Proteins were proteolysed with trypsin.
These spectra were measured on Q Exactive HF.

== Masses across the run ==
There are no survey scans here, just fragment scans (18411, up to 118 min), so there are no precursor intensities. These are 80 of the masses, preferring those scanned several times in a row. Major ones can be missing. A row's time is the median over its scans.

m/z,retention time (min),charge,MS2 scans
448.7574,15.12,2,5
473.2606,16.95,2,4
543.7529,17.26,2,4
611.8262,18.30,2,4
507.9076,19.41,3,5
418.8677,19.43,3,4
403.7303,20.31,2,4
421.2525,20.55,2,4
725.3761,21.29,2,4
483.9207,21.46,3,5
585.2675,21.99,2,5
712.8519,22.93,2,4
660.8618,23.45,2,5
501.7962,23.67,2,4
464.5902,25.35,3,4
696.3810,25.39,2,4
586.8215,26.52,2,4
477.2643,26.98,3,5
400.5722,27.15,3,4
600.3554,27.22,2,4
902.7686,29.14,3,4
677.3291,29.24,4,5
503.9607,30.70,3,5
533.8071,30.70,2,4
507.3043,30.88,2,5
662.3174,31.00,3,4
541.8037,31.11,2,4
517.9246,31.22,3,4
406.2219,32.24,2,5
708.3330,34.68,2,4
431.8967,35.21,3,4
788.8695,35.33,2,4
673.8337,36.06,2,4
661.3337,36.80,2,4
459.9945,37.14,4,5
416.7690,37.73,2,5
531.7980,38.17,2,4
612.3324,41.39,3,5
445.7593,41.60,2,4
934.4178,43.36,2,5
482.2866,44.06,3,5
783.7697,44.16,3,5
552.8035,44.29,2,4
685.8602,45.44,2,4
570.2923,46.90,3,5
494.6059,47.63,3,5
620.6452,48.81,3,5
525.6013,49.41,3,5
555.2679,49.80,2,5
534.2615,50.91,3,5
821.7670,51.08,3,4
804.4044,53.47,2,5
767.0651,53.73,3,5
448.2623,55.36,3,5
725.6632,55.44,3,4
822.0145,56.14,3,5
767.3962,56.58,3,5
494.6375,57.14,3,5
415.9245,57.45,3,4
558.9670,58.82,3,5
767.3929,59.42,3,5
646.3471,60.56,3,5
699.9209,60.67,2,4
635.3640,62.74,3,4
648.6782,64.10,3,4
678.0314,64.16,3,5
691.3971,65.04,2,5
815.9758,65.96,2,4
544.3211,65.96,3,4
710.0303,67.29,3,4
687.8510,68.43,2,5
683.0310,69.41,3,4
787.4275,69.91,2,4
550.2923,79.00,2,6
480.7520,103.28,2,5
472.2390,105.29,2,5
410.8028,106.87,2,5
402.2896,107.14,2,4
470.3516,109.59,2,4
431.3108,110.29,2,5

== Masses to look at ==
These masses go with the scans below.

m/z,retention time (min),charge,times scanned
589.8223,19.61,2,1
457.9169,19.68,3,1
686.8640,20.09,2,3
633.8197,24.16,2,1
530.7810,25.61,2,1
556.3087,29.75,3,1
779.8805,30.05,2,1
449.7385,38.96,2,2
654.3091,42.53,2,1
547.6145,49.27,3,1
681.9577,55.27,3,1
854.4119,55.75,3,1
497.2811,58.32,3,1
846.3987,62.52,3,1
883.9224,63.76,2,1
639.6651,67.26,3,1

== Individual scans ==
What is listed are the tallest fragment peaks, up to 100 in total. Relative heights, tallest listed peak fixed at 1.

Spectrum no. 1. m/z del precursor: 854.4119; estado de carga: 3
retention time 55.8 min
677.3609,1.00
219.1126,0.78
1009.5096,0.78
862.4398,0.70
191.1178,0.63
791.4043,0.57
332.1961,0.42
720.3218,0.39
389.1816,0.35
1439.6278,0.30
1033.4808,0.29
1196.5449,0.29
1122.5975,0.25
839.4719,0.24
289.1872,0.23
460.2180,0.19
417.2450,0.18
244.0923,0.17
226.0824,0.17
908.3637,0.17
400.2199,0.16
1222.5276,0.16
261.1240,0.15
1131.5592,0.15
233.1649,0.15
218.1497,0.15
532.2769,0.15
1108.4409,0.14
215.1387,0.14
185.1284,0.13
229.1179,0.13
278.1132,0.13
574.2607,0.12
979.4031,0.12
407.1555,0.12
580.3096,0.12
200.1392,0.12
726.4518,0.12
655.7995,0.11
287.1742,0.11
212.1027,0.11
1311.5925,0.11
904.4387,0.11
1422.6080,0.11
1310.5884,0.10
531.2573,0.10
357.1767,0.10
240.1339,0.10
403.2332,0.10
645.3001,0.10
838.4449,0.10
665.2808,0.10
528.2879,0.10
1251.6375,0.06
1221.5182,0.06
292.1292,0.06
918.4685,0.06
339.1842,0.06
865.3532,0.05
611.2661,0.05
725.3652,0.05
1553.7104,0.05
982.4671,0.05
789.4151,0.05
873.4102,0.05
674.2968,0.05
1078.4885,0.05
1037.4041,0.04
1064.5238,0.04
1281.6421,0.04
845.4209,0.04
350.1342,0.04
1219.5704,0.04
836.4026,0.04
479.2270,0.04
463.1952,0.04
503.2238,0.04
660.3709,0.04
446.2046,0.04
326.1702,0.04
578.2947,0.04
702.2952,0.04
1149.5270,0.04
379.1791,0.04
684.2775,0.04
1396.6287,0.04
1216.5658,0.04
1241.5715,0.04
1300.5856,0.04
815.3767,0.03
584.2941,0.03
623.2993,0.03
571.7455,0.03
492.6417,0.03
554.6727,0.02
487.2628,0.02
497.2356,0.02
Ranking:
* AFIAEKEDEYNELFANPYQAAK (confidence 0.99)
Explained peaks: int(IA) at 185.1284 | a2 at 191.1178 | y2-H2O at 200.1392 | int(NP) at 212.1027 | y2 at 218.1497 | b2 at 219.1126 | int(NE-H2O) at 226.0824 | int(NE) at 244.0923 | int(PY) at 261.1240 | int(YN) at 278.1132 | y3 at 289.1872 | int(YQ) at 292.1292 | b3 at 332.1961 | y6^2 at 339.1842 | int(NEL) at 357.1767 | int(PYQ) at 389.1816 | y4-NH3 at 400.2199 | b4 at 403.2332 | int(EYN) at 407.1555 | y4 at 417.2450 | int(ANPY) at 446.2046 | int(PYQA) at 460.2180 | int(NPYQ) at 503.2238 | int(PYQAA) at 531.2573 | b5 at 532.2769 | y5 at 580.3096 | b11^2 at 655.7995 | b6 at 660.3709 | y6 at 677.3609 | b12^2 at 720.3218 | b7 at 789.4151 | y7 at 791.4043 | y8-NH3 at 845.4209 | y8 at 862.4398 | b8 at 904.4387 | y9 at 1009.5096 | b9 at 1033.4808 | y10 at 1122.5975 | b10 at 1196.5449 | y11 at 1251.6375 | b11 at 1310.5884 | b11 iso1 at 1311.5925 | b12-NH3 at 1422.6080 | b12 at 1439.6278

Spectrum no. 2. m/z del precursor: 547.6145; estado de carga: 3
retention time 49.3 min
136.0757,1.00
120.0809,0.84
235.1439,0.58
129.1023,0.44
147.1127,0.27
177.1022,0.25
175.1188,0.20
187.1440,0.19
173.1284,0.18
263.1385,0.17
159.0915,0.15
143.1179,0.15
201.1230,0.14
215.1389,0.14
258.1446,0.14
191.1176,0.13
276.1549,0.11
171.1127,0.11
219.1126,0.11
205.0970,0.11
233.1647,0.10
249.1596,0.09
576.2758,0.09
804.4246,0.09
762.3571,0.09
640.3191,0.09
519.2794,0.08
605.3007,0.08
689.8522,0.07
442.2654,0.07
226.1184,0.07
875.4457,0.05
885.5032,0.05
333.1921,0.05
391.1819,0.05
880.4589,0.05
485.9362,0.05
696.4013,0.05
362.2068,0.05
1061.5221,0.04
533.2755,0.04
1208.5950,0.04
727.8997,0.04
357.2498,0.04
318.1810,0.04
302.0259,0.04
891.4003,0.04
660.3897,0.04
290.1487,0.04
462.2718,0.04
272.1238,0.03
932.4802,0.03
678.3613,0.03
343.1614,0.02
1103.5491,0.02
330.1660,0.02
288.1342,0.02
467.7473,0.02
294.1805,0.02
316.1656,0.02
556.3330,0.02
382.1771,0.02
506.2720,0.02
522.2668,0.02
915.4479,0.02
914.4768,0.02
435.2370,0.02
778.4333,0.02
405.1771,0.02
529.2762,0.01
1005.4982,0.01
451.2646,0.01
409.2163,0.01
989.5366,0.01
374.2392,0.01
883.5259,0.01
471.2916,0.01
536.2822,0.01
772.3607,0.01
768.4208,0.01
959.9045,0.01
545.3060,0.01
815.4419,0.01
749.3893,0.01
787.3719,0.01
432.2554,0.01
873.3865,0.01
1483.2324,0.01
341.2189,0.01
Ranking:
* YVVAFEQWVKDEK (confidence 0.99)
Explained peaks: imm(F) at 120.0809 | y1-H2O at 129.1023 | imm(Y) at 136.0757 | int(VA-CO) at 143.1179 | y1 at 147.1127 | imm(W) at 159.0915 | int(VA) at 171.1127 | int(AF-CO) at 191.1176 | int(AF) at 219.1126 | a2 at 235.1439 | y2-H2O at 258.1446 | b2 at 263.1385 | y2 at 276.1549 | int(VAF) at 318.1810 | b3 at 362.2068 | y3 at 391.1819 | int(FEQ) at 405.1771 | y4 at 519.2794 | int(WVKD) at 529.2762 | y10^2 at 640.3191 | y11^2 at 689.8522 | y6 at 804.4246 | y7-H2O at 914.4768 | y7-NH3 at 915.4479 | y7 at 932.4802 | y8 at 1061.5221 | y9 at 1208.5950

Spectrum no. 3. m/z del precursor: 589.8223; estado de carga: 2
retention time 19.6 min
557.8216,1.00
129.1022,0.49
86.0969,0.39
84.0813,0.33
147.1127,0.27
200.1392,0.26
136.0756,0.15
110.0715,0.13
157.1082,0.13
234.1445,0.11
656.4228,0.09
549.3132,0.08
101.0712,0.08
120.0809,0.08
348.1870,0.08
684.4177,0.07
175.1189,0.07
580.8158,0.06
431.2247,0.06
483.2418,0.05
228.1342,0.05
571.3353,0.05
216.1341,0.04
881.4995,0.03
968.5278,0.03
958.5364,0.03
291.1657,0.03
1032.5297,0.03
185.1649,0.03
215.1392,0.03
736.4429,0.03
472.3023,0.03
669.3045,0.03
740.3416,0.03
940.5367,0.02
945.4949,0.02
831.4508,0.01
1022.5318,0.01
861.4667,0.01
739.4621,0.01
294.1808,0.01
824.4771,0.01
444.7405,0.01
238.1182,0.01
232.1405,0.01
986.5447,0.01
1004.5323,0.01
Ranking:
* RPFVAIM(ox)GGSK (confidence 0.99)
Explained peaks: imm(K-NH3) at 84.0813 | imm(L/I) at 86.0969 | imm(F) at 120.0809 | y1-H2O at 129.1022 | y1 at 147.1127 | y2-H2O at 216.1341 | y2 at 234.1445 | y3 at 291.1657 | y4 at 348.1870 | y5-CH4SO at 431.2247 | b8^2 at 444.7405 | prec-CH4SO^2 at 557.8216 | b5 at 571.3353 | prec-H2O^2 at 580.8158 | a6 at 656.4228 | b6 at 684.4177 | b8-CH4SO at 824.4771 | b7 at 831.4508 | b9-CH4SO at 881.4995 | b9 at 945.4949 | y10-CH4SO at 958.5364 | b10-CH4SO at 968.5278 | a10 at 1004.5323 | y10 at 1022.5318 | b10 at 1032.5297

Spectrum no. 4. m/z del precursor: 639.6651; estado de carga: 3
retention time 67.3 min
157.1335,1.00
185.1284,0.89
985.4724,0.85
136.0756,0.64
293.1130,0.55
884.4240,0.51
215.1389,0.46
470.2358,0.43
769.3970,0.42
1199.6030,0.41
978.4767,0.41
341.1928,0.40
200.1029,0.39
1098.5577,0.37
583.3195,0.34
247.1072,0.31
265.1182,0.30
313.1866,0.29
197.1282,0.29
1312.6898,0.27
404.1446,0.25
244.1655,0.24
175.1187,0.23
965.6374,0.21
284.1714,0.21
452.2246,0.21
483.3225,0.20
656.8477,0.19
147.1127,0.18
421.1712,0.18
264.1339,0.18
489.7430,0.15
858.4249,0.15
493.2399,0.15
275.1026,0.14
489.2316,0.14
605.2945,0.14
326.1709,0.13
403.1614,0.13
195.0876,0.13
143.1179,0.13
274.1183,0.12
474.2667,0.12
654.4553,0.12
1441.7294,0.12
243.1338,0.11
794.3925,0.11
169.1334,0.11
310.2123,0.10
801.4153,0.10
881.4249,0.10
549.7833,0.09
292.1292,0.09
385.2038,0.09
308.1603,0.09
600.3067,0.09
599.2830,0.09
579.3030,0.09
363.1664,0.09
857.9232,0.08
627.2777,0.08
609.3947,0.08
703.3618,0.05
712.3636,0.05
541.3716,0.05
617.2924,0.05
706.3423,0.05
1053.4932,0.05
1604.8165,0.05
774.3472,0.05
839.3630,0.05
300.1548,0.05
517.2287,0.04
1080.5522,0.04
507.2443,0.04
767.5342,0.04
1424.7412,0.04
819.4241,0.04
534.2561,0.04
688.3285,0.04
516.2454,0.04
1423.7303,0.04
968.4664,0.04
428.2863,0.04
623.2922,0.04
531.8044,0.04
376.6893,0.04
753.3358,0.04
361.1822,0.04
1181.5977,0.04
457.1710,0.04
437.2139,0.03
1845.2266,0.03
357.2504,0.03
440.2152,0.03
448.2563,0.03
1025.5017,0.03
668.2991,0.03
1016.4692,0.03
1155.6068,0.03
Ranking:
* LAQYELTLTDWIEGHK (confidence 0.99)
Explained peaks: imm(Y) at 136.0756 | y1 at 147.1127 | a2 at 157.1335 | b2 at 185.1284 | int(GH) at 195.0876 | int(LT-H2O) at 197.1282 | int(AQ) at 200.1029 | int(LT) at 215.1389 | int(EL) at 243.1338 | int(QY-CO) at 264.1339 | int(YE-CO) at 265.1182 | int(YE-H2O) at 275.1026 | y2 at 284.1714 | int(QY) at 292.1292 | int(YE) at 293.1130 | int(IEG) at 300.1548 | b3 at 313.1866 | y3 at 341.1928 | int(AQY) at 363.1664 | y6-NH3^2 at 376.6893 | y6^2 at 385.2038 | int(TDW) at 403.1614 | int(QYE) at 421.1712 | int(IEGH) at 437.2139 | y4-H2O at 452.2246 | y4 at 470.2358 | y8^2 at 493.2399 | int(YELT) at 507.2443 | int(LTDW) at 516.2454 | int(QYEL) at 534.2561 | y9^2 at 549.7833 | y5 at 583.3195 | y10^2 at 600.3067 | b5 at 605.2945 | y11^2 at 656.8477 | y12-H2O^2 at 712.3636 | y6 at 769.3970 | y13-NH3^2 at 794.3925 | b7-H2O at 801.4153 | b7 at 819.4241 | y14-H2O^2 at 857.9232 | y14-NH3^2 at 858.4249 | y7 at 884.4240 | y8 at 985.4724 | y9-H2O at 1080.5522 | y9 at 1098.5577 | y10-H2O at 1181.5977 | y10 at 1199.6030 | y11 at 1312.6898 | y12-H2O at 1423.7303 | y12-H2O iso1 at 1424.7412 | y12 at 1441.7294

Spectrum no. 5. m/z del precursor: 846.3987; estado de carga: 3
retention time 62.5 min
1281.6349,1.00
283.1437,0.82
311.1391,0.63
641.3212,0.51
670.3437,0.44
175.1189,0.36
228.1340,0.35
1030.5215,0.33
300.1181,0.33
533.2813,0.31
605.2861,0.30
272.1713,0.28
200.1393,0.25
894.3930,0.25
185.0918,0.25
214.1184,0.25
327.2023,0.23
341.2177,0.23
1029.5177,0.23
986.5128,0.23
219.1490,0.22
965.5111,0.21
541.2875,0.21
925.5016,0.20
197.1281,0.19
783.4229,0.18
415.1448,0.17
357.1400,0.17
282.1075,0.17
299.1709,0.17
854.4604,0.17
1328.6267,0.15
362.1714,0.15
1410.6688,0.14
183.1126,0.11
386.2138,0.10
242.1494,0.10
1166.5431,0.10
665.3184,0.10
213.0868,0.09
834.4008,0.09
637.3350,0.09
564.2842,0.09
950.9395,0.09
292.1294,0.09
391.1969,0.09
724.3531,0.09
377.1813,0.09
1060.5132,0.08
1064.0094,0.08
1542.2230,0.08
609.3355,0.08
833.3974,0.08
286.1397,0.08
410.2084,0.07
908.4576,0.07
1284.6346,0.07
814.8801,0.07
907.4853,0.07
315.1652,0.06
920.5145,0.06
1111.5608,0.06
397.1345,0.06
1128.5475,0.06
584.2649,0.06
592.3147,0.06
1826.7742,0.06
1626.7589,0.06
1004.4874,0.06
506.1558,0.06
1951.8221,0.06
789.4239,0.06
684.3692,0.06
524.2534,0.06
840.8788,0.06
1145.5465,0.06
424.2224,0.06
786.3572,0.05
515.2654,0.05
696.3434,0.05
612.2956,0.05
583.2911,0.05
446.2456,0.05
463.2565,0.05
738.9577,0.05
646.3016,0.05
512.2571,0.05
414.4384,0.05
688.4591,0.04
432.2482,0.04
Ranking:
* FYVNLLC(cam)SEEPGSDAALHFNPR at M+1 (confidence 0.90)
Explained peaks: y1 at 175.1189 | int(NL-CO) at 200.1393 | int(VN) at 214.1184 | int(NL) at 228.1340 | y2 at 272.1713 | a2 at 283.1437 | b2 at 311.1391 | int(VNL) at 327.2023 | int(NLL) at 341.2177 | int(PGSD) at 357.1400 | int(YVN) at 377.1813 | y3 at 386.2138 | b3 at 410.2084 | y8^2 at 463.2565 | int(C(cam)SEE) at 506.1558 | y9-NH3^2 at 512.2571 | b4 at 524.2534 | y4 at 533.2813 | y10^2 at 564.2842 | b5 at 637.3350 | y12^2 at 641.3212 | y5 at 670.3437 | y6 at 783.4229 | y7 at 854.4604 | y8 at 925.5016 | y19^2 at 1064.0094 | y12 at 1281.6349 | y13 at 1410.6688 | y15 at 1626.7589

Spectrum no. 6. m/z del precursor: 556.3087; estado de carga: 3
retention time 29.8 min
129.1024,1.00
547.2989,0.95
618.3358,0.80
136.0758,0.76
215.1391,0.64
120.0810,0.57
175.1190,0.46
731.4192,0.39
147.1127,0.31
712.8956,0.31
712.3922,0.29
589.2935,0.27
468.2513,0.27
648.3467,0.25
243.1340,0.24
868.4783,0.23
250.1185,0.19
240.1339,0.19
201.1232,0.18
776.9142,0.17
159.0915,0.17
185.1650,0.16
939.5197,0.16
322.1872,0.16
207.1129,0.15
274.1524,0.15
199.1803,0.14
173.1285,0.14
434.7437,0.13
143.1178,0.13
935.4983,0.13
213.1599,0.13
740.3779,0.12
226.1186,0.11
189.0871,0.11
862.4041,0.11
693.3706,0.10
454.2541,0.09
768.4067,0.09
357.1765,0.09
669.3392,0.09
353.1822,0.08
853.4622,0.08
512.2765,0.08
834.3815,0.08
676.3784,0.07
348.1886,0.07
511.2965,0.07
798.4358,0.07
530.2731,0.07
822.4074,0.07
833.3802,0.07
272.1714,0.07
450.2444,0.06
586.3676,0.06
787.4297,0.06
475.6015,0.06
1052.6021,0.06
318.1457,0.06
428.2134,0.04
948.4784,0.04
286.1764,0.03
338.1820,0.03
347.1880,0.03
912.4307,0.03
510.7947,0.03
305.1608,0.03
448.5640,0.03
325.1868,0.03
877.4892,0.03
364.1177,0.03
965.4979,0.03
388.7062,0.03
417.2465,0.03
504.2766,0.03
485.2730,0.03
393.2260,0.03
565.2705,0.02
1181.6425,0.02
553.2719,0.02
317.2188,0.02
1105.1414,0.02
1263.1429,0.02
Ranking:
* IEKNELAHIAPGAFR at M+1 (confidence 0.99)
Explained peaks: imm(F) at 120.0810 | y1 at 175.1190 | a2 at 215.1391 | int(APG) at 226.1186 | b2 at 243.1340 | y5^2 at 274.1524 | y2-NH3 at 305.1608 | y2 at 322.1872 | int(NEL) at 357.1765 | y3 at 393.2260 | int(NELA) at 428.2134 | y8^2 at 434.7437 | y4 at 450.2444 | b8^2 at 468.2513 | b4 at 485.2730 | y5-NH3 at 530.2731 | y5 at 547.2989 | y6 at 618.3358 | y12^2 at 648.3467 | y13^2 at 712.3922 | y13^2 iso1 at 712.8956 | y7 at 731.4192 | y14-NH3^2 at 768.4067 | y14^2 at 776.9142 | b7 at 798.4358 | y8 at 868.4783 | b8 at 935.4983 | y9 at 939.5197 | y10 at 1052.6021 | y11 at 1181.6425

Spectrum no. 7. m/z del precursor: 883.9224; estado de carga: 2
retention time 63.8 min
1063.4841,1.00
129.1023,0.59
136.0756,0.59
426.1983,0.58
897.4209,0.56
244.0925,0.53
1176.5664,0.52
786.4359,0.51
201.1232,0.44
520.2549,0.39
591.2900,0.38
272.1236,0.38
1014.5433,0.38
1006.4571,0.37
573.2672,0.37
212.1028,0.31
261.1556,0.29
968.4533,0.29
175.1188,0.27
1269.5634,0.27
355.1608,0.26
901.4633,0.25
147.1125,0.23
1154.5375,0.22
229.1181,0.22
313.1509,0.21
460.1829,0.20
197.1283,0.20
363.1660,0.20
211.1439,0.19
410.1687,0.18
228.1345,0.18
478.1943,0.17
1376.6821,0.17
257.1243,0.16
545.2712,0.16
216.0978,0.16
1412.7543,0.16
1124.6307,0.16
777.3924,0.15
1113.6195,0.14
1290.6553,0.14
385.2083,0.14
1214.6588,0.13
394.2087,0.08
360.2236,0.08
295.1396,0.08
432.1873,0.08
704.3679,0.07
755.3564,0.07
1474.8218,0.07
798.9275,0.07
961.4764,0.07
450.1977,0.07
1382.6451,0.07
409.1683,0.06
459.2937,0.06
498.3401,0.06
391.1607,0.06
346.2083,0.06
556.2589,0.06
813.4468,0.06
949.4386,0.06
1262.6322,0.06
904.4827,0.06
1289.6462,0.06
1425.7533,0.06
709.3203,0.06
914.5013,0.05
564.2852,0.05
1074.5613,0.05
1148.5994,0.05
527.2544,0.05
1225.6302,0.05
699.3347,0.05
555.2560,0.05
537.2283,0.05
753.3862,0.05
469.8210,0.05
Ranking:
* N(deam)GAFSLIGGGDSVAC(cam)VNK (confidence 0.98)
Explained peaks: y1-H2O at 129.1023 | y1 at 147.1125 | a3 at 216.0978 | int(IGG) at 228.1345 | b3 at 244.0925 | y2 at 261.1556 | y3 at 360.2236 | a4 at 363.1660 | b4 at 391.1607 | a5 at 450.1977 | b5-H2O at 460.1829 | b5 at 478.1943 | y4 at 520.2549 | b6-H2O at 573.2672 | y5 at 591.2900 | y7 at 777.3924 | y9 at 949.4386 | y10 at 1006.4571 | y11 at 1063.4841 | y13 at 1289.6462 | y14 at 1376.6821

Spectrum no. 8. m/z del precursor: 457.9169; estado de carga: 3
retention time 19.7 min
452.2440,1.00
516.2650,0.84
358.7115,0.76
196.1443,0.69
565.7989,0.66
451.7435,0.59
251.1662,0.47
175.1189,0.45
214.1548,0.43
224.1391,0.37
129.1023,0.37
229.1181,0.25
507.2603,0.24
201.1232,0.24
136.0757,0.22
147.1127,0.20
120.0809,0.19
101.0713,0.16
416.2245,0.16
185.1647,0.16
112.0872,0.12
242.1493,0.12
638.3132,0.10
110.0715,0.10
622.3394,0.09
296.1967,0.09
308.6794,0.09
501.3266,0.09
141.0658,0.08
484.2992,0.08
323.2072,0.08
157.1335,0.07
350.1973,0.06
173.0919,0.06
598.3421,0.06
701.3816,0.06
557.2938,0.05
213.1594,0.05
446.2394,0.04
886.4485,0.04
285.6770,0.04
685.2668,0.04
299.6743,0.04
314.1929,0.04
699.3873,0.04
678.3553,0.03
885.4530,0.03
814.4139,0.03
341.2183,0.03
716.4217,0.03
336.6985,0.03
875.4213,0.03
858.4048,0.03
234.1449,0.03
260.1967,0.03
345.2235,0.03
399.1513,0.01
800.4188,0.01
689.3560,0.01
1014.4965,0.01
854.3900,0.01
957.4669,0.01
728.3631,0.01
Ranking:
* QLVEADTNGLRR (confidence 0.99)
Explained peaks: a1 at 101.0713 | imm(R-NH3) at 112.0872 | y1 at 175.1189 | int(LV-CO) at 185.1647 | int(VE-CO) at 201.1232 | int(LV) at 213.1594 | a2 at 214.1548 | b2-H2O at 224.1391 | int(VE) at 229.1181 | b2 at 242.1493 | y4^2 at 251.1662 | y5-NH3^2 at 299.6743 | y2-NH3 at 314.1929 | b3-H2O at 323.2072 | b3 at 341.2183 | y6-NH3^2 at 350.1973 | y6^2 at 358.7115 | y7^2 at 416.2245 | y8^2 at 451.7435 | prec-NH3^3 at 452.2440 | y4-NH3 at 484.2992 | y4 at 501.3266 | y9-H2O^2 at 507.2603 | y9^2 at 516.2650 | y10^2 at 565.7989 | y5-NH3 at 598.3421 | y11^2 at 622.3394 | b6-H2O at 638.3132 | y6-NH3 at 699.3873 | y6 at 716.4217 | y7-NH3 at 814.4139 | b8-NH3 at 854.3900 | y8-NH3 at 885.4530 | y9-NH3 at 1014.4965

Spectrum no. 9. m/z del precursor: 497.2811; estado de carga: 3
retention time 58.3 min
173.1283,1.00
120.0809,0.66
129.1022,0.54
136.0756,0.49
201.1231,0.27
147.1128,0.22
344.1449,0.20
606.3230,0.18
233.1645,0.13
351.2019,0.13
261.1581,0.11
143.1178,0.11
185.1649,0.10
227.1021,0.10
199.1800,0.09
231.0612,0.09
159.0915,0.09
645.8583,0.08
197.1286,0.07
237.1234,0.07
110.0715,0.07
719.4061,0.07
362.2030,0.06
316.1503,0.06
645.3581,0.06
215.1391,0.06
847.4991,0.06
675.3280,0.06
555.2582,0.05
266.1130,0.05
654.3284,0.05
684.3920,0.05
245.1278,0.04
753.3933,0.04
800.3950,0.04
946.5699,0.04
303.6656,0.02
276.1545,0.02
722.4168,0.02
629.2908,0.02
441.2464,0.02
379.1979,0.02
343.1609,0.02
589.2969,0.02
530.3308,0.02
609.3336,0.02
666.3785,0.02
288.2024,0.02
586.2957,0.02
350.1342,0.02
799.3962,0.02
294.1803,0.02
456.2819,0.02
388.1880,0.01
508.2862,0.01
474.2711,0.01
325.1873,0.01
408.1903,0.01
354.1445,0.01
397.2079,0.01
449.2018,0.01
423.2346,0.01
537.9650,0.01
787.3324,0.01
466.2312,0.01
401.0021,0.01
Ranking:
* SIDDIVKLPFTNK (confidence 0.99)
Explained peaks: imm(F) at 120.0809 | y1-H2O at 129.1022 | y1 at 147.1128 | a2 at 173.1283 | b2 at 201.1231 | int(DD) at 231.0612 | int(PF) at 245.1278 | y2 at 261.1581 | y5^2 at 303.6656 | b3 at 316.1503 | int(IDD) at 344.1449 | y6-H2O^2 at 351.2019 | y3 at 362.2030 | int(DIVK) at 456.2819 | y9^2 at 530.3308 | y5-NH3 at 589.2969 | y5 at 606.3230 | y11^2 at 645.3581 | y11^2 iso1 at 645.8583 | y6 at 719.4061 | y7 at 847.4991 | y8 at 946.5699

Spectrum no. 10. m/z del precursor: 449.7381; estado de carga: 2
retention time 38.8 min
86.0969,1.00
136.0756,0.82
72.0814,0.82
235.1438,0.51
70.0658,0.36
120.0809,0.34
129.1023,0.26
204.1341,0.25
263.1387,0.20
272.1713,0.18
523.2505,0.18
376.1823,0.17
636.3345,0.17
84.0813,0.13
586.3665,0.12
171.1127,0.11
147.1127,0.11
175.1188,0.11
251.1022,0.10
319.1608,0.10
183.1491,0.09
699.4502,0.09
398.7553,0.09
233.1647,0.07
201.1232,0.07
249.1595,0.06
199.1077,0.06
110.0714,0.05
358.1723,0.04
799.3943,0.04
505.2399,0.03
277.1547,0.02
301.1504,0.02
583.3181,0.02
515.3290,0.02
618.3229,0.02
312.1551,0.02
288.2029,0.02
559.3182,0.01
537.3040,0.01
Ranking:
* VYLFGN(deam)GK (confidence 0.99)
Explained peaks: imm(V) at 72.0814 | imm(K-NH3) at 84.0813 | imm(L/I) at 86.0969 | imm(F) at 120.0809 | y1-H2O at 129.1023 | imm(Y) at 136.0756 | y1 at 147.1127 | y2 at 204.1341 | a2 at 235.1438 | int(YL-CO) at 249.1595 | b2 at 263.1387 | int(YL) at 277.1547 | y3-H2O at 301.1504 | y3 at 319.1608 | y4-H2O at 358.1723 | y4 at 376.1823 | y5 at 523.2505 | y6 at 636.3345 | y7 at 799.3943

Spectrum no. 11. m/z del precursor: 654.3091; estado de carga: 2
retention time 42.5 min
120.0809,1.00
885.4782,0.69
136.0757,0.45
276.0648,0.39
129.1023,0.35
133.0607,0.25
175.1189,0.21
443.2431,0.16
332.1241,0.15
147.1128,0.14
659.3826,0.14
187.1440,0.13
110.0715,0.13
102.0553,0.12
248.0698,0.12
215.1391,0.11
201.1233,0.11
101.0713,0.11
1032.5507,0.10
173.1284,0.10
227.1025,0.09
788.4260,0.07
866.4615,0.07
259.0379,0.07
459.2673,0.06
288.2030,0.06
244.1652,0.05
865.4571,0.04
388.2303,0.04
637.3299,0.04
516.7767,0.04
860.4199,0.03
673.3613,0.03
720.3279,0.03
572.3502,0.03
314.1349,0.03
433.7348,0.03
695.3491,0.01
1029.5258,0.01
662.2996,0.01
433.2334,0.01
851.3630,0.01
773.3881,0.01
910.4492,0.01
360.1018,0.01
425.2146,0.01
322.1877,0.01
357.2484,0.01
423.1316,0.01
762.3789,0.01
Ranking:
* DC(cam)FPESLAVNR (confidence 0.99)
Explained peaks: imm(E) at 102.0553 | imm(F) at 120.0809 | int(SL-CO) at 173.1284 | y1 at 175.1189 | int(SL) at 201.1233 | int(PE) at 227.1025 | a2 at 248.0698 | b2 at 276.0648 | int(PES) at 314.1349 | y3 at 388.2303 | b3 at 423.1316 | y8^2 at 443.2431 | y4 at 459.2673 | y9^2 at 516.7767 | y5 at 572.3502 | y6 at 659.3826 | y7 at 788.4260 | y8 at 885.4782 | y9 at 1032.5507

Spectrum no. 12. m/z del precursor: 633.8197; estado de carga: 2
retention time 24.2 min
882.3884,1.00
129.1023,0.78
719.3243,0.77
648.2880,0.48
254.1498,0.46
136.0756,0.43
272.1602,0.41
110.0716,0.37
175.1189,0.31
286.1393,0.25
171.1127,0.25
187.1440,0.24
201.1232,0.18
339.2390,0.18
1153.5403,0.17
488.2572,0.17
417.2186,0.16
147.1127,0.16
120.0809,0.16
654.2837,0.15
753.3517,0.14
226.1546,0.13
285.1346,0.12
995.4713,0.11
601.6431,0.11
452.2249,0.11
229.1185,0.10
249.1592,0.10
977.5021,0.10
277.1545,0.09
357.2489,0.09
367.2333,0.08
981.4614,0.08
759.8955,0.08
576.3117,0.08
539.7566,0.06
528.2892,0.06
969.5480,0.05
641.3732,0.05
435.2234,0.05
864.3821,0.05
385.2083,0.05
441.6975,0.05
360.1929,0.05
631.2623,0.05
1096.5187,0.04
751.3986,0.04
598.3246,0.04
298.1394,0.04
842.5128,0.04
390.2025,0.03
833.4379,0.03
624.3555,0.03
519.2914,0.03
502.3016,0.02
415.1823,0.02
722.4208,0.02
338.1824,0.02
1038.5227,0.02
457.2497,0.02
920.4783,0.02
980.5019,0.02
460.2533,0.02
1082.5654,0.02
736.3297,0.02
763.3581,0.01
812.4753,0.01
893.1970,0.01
Ranking:
* LGTIYAC(cam)AGANR (confidence 0.50)
* IGTIYAC(cam)AGANR (confidence 0.50)
Leucine and isoleucine cannot be told apart here.
Explained peaks, assuming the first: imm(Y) at 136.0756 | b2 at 171.1127 | y1 at 175.1189 | int(IY-CO) at 249.1592 | b3-H2O at 254.1498 | b3 at 272.1602 | int(IY) at 277.1545 | b4-H2O at 367.2333 | y4 at 417.2186 | int(GTIY) at 435.2234 | y8^2 at 441.6975 | y5 at 488.2572 | y10-H2O^2 at 539.7566 | y6-NH3 at 631.2623 | y6 at 648.2880 | y7 at 719.3243 | y8 at 882.3884 | y9 at 995.4713 | y10 at 1096.5187 | y11 at 1153.5403

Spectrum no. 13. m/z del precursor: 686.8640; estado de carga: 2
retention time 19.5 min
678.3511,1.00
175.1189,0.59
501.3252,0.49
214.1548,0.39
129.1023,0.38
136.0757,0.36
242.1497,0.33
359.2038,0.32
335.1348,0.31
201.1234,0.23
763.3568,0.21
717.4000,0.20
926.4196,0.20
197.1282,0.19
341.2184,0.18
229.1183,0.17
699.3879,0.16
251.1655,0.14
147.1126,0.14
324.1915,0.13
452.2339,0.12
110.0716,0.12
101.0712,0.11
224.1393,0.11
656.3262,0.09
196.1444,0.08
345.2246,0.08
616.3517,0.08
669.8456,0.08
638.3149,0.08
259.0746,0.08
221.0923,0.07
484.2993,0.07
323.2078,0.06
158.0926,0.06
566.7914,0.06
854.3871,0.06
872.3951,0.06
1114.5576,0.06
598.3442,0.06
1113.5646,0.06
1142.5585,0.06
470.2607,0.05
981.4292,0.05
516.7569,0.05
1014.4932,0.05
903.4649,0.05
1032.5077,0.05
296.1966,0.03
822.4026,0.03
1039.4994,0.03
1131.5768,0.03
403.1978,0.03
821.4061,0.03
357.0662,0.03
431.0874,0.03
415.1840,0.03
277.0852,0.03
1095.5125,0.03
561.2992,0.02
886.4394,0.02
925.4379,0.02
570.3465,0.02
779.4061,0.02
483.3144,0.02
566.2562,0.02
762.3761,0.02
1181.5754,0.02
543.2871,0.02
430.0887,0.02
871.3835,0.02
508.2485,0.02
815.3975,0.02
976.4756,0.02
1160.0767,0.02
Against scan 8, the neutral mass is about 0.98 Da heavier. Recurring here: that scan's b2, b3, y1 and y4. Moved by the same mass, divided by the ion's charge: scan 8's y6 to 717.4000, y6^2 to 359.2038, y8^2 to 452.2339, y9^2 to 516.7569.
Ranking:
* QLVEADTN(deam)GLRR (confidence 0.99)
Explained peaks: a1 at 101.0712 | y1-NH3 at 158.0926 | y1 at 175.1189 | int(VE-CO) at 201.1234 | a2 at 214.1548 | b2-H2O at 224.1393 | int(VE) at 229.1183 | b2 at 242.1497 | b3-H2O at 323.2078 | b3-NH3 at 324.1915 | b3 at 341.2184 | y6^2 at 359.2038 | int(VEAD) at 415.1840 | y8^2 at 452.2339 | b4 at 470.2607 | y4-H2O at 483.3144 | y4-NH3 at 484.2993 | y4 at 501.3252 | y9-NH3^2 at 508.2485 | y9^2 at 516.7569 | y5 at 616.3517 | b6-H2O at 638.3149 | b6 at 656.3262 | prec-NH3^2 at 678.3511 | y6-H2O at 699.3879 | y6 at 717.4000 | y7-NH3 at 815.3975 | b8-H2O at 854.3871 | b8 at 872.3951 | y8-NH3 at 886.4394 | y8 at 903.4649 | y9-H2O at 1014.4932 | y9 at 1032.5077 | y10-H2O at 1113.5646 | y10-NH3 at 1114.5576 | y10 at 1131.5768 | b11-NH3 at 1181.5754

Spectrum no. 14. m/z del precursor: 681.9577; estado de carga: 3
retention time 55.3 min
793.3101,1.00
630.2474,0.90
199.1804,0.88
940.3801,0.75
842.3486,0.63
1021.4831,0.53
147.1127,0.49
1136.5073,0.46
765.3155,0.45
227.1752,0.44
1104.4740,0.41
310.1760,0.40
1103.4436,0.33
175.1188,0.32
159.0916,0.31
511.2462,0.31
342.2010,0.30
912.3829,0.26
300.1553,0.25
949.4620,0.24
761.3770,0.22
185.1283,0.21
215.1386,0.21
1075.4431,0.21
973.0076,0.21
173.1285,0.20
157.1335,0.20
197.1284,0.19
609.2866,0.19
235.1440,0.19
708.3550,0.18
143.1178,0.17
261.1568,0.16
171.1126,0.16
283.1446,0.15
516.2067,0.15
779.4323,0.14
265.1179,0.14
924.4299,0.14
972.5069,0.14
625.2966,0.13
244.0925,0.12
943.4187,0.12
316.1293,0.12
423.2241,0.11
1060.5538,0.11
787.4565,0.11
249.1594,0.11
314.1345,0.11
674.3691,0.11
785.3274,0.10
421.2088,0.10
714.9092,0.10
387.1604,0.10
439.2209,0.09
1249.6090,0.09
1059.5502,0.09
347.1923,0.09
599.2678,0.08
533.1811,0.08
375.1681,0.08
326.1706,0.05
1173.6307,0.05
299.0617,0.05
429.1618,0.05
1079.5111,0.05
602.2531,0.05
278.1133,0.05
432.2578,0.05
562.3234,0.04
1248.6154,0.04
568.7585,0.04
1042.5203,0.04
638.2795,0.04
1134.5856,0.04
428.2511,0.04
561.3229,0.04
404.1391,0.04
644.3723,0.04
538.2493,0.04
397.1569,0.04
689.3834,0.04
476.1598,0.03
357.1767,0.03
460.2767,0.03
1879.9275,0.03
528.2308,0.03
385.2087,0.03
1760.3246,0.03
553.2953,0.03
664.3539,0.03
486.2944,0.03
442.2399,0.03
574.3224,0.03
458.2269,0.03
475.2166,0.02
Ranking:
* RDDENYFYVGC(cam)WEYK (confidence 0.99)
Explained peaks: y1 at 147.1127 | imm(W) at 159.0916 | y2 at 310.1760 | b3 at 387.1604 | b6^2 at 397.1569 | int(GC(cam)W) at 404.1391 | y3-H2O at 421.2088 | y3 at 439.2209 | int(C(cam)WE) at 476.1598 | b4 at 516.2067 | int(GC(cam)WE) at 533.1811 | a5 at 602.2531 | y4 at 625.2966 | b5 at 630.2474 | a6 at 765.3155 | y5 at 785.3274 | b6 at 793.3101 | y6 at 842.3486 | a7 at 912.3829 | b7 at 940.3801 | a8 at 1075.4431 | b8 at 1103.4436 | y8 at 1104.4740

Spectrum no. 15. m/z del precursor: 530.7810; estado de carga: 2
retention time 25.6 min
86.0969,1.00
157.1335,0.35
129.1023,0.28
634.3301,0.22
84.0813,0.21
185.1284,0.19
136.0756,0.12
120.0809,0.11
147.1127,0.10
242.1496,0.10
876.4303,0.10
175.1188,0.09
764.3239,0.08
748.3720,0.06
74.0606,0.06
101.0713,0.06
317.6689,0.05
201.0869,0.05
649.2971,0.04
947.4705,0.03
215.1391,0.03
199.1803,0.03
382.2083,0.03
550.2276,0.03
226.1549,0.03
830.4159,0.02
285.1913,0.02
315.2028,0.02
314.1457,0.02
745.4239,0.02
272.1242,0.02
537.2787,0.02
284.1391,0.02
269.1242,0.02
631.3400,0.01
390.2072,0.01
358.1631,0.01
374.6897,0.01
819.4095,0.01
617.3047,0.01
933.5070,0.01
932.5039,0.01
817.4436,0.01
Ranking:
* LAGANPFSQR (confidence 0.99)
Explained peaks: imm(L/I) at 86.0969 | imm(Q) at 101.0713 | imm(F) at 120.0809 | a2 at 157.1335 | y1 at 175.1188 | b2 at 185.1284 | b3 at 242.1496 | int(AGAN) at 314.1457 | y5^2 at 317.6689 | y6^2 at 374.6897 | y3 at 390.2072 | y4 at 537.2787 | y5-NH3 at 617.3047 | y5 at 634.3301 | y6 at 748.3720 | y7 at 819.4095 | y8 at 876.4303 | y9 at 947.4705

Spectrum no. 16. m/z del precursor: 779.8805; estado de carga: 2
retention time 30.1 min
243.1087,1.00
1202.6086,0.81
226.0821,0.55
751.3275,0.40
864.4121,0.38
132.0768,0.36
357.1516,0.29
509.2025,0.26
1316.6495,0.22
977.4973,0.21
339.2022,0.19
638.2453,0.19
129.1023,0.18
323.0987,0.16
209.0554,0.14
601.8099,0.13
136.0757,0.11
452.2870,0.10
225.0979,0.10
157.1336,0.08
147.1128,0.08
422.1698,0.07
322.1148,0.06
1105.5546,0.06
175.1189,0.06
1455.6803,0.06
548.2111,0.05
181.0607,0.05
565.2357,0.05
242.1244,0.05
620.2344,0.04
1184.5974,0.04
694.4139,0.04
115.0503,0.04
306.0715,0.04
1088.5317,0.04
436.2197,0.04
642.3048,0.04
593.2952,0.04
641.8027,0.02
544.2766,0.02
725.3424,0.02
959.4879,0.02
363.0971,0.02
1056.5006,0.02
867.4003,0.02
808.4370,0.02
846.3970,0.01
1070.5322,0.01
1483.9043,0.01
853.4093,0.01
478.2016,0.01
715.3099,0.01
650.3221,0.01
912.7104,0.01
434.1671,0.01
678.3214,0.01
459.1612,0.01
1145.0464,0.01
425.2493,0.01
Ranking:
* NQNPQIILESC(cam)DK (confidence 0.99)
Explained peaks: y1-H2O at 129.1023 | y1 at 147.1128 | b2-H2O at 225.0979 | b2-NH3 at 226.0821 | b2 at 243.1087 | int(PQI) at 339.2022 | b3 at 357.1516 | int(SC(cam)D) at 363.0971 | y3 at 422.1698 | int(PQII) at 452.2870 | y4 at 509.2025 | y9-H2O^2 at 544.2766 | b5-NH3 at 565.2357 | y10-NH3^2 at 593.2952 | y10^2 at 601.8099 | y5-H2O at 620.2344 | y5 at 638.2453 | y11-NH3^2 at 650.3221 | b6-NH3 at 678.3214 | int(PQIILE) at 694.4139 | y6 at 751.3275 | b7 at 808.4370 | y7-H2O at 846.3970 | y7 at 864.4121 | y8-H2O at 959.4879 | y8 at 977.4973 | y9-NH3 at 1088.5317 | y9 at 1105.5546 | y10-H2O at 1184.5974 | y10 at 1202.6086 | y11 at 1316.6495

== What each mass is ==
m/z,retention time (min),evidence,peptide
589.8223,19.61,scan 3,RPFVAIM(ox)GGSK
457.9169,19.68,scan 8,QLVEADTNGLRR
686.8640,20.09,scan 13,QLVEADTN(deam)GLRR
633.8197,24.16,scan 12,LGTIYAC(cam)AGANR (I or L uncertain)
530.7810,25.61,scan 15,LAGANPFSQR
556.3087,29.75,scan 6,IEKNELAHIAPGAFR at M+1
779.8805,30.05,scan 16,NQNPQIILESC(cam)DK
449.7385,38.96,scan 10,VYLFGN(deam)GK
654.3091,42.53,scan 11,DC(cam)FPESLAVNR
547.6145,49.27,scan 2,YVVAFEQWVKDEK
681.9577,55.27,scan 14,RDDENYFYVGC(cam)WEYK
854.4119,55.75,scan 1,AFIAEKEDEYNELFANPYQAAK
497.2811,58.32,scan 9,SIDDIVKLPFTNK
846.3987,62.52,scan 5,FYVNLLC(cam)SEEPGSDAALHFNPR at M+1
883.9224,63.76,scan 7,N(deam)GAFSLIGGGDSVAC(cam)VNK
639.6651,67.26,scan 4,LAQYELTLTDWIEGHK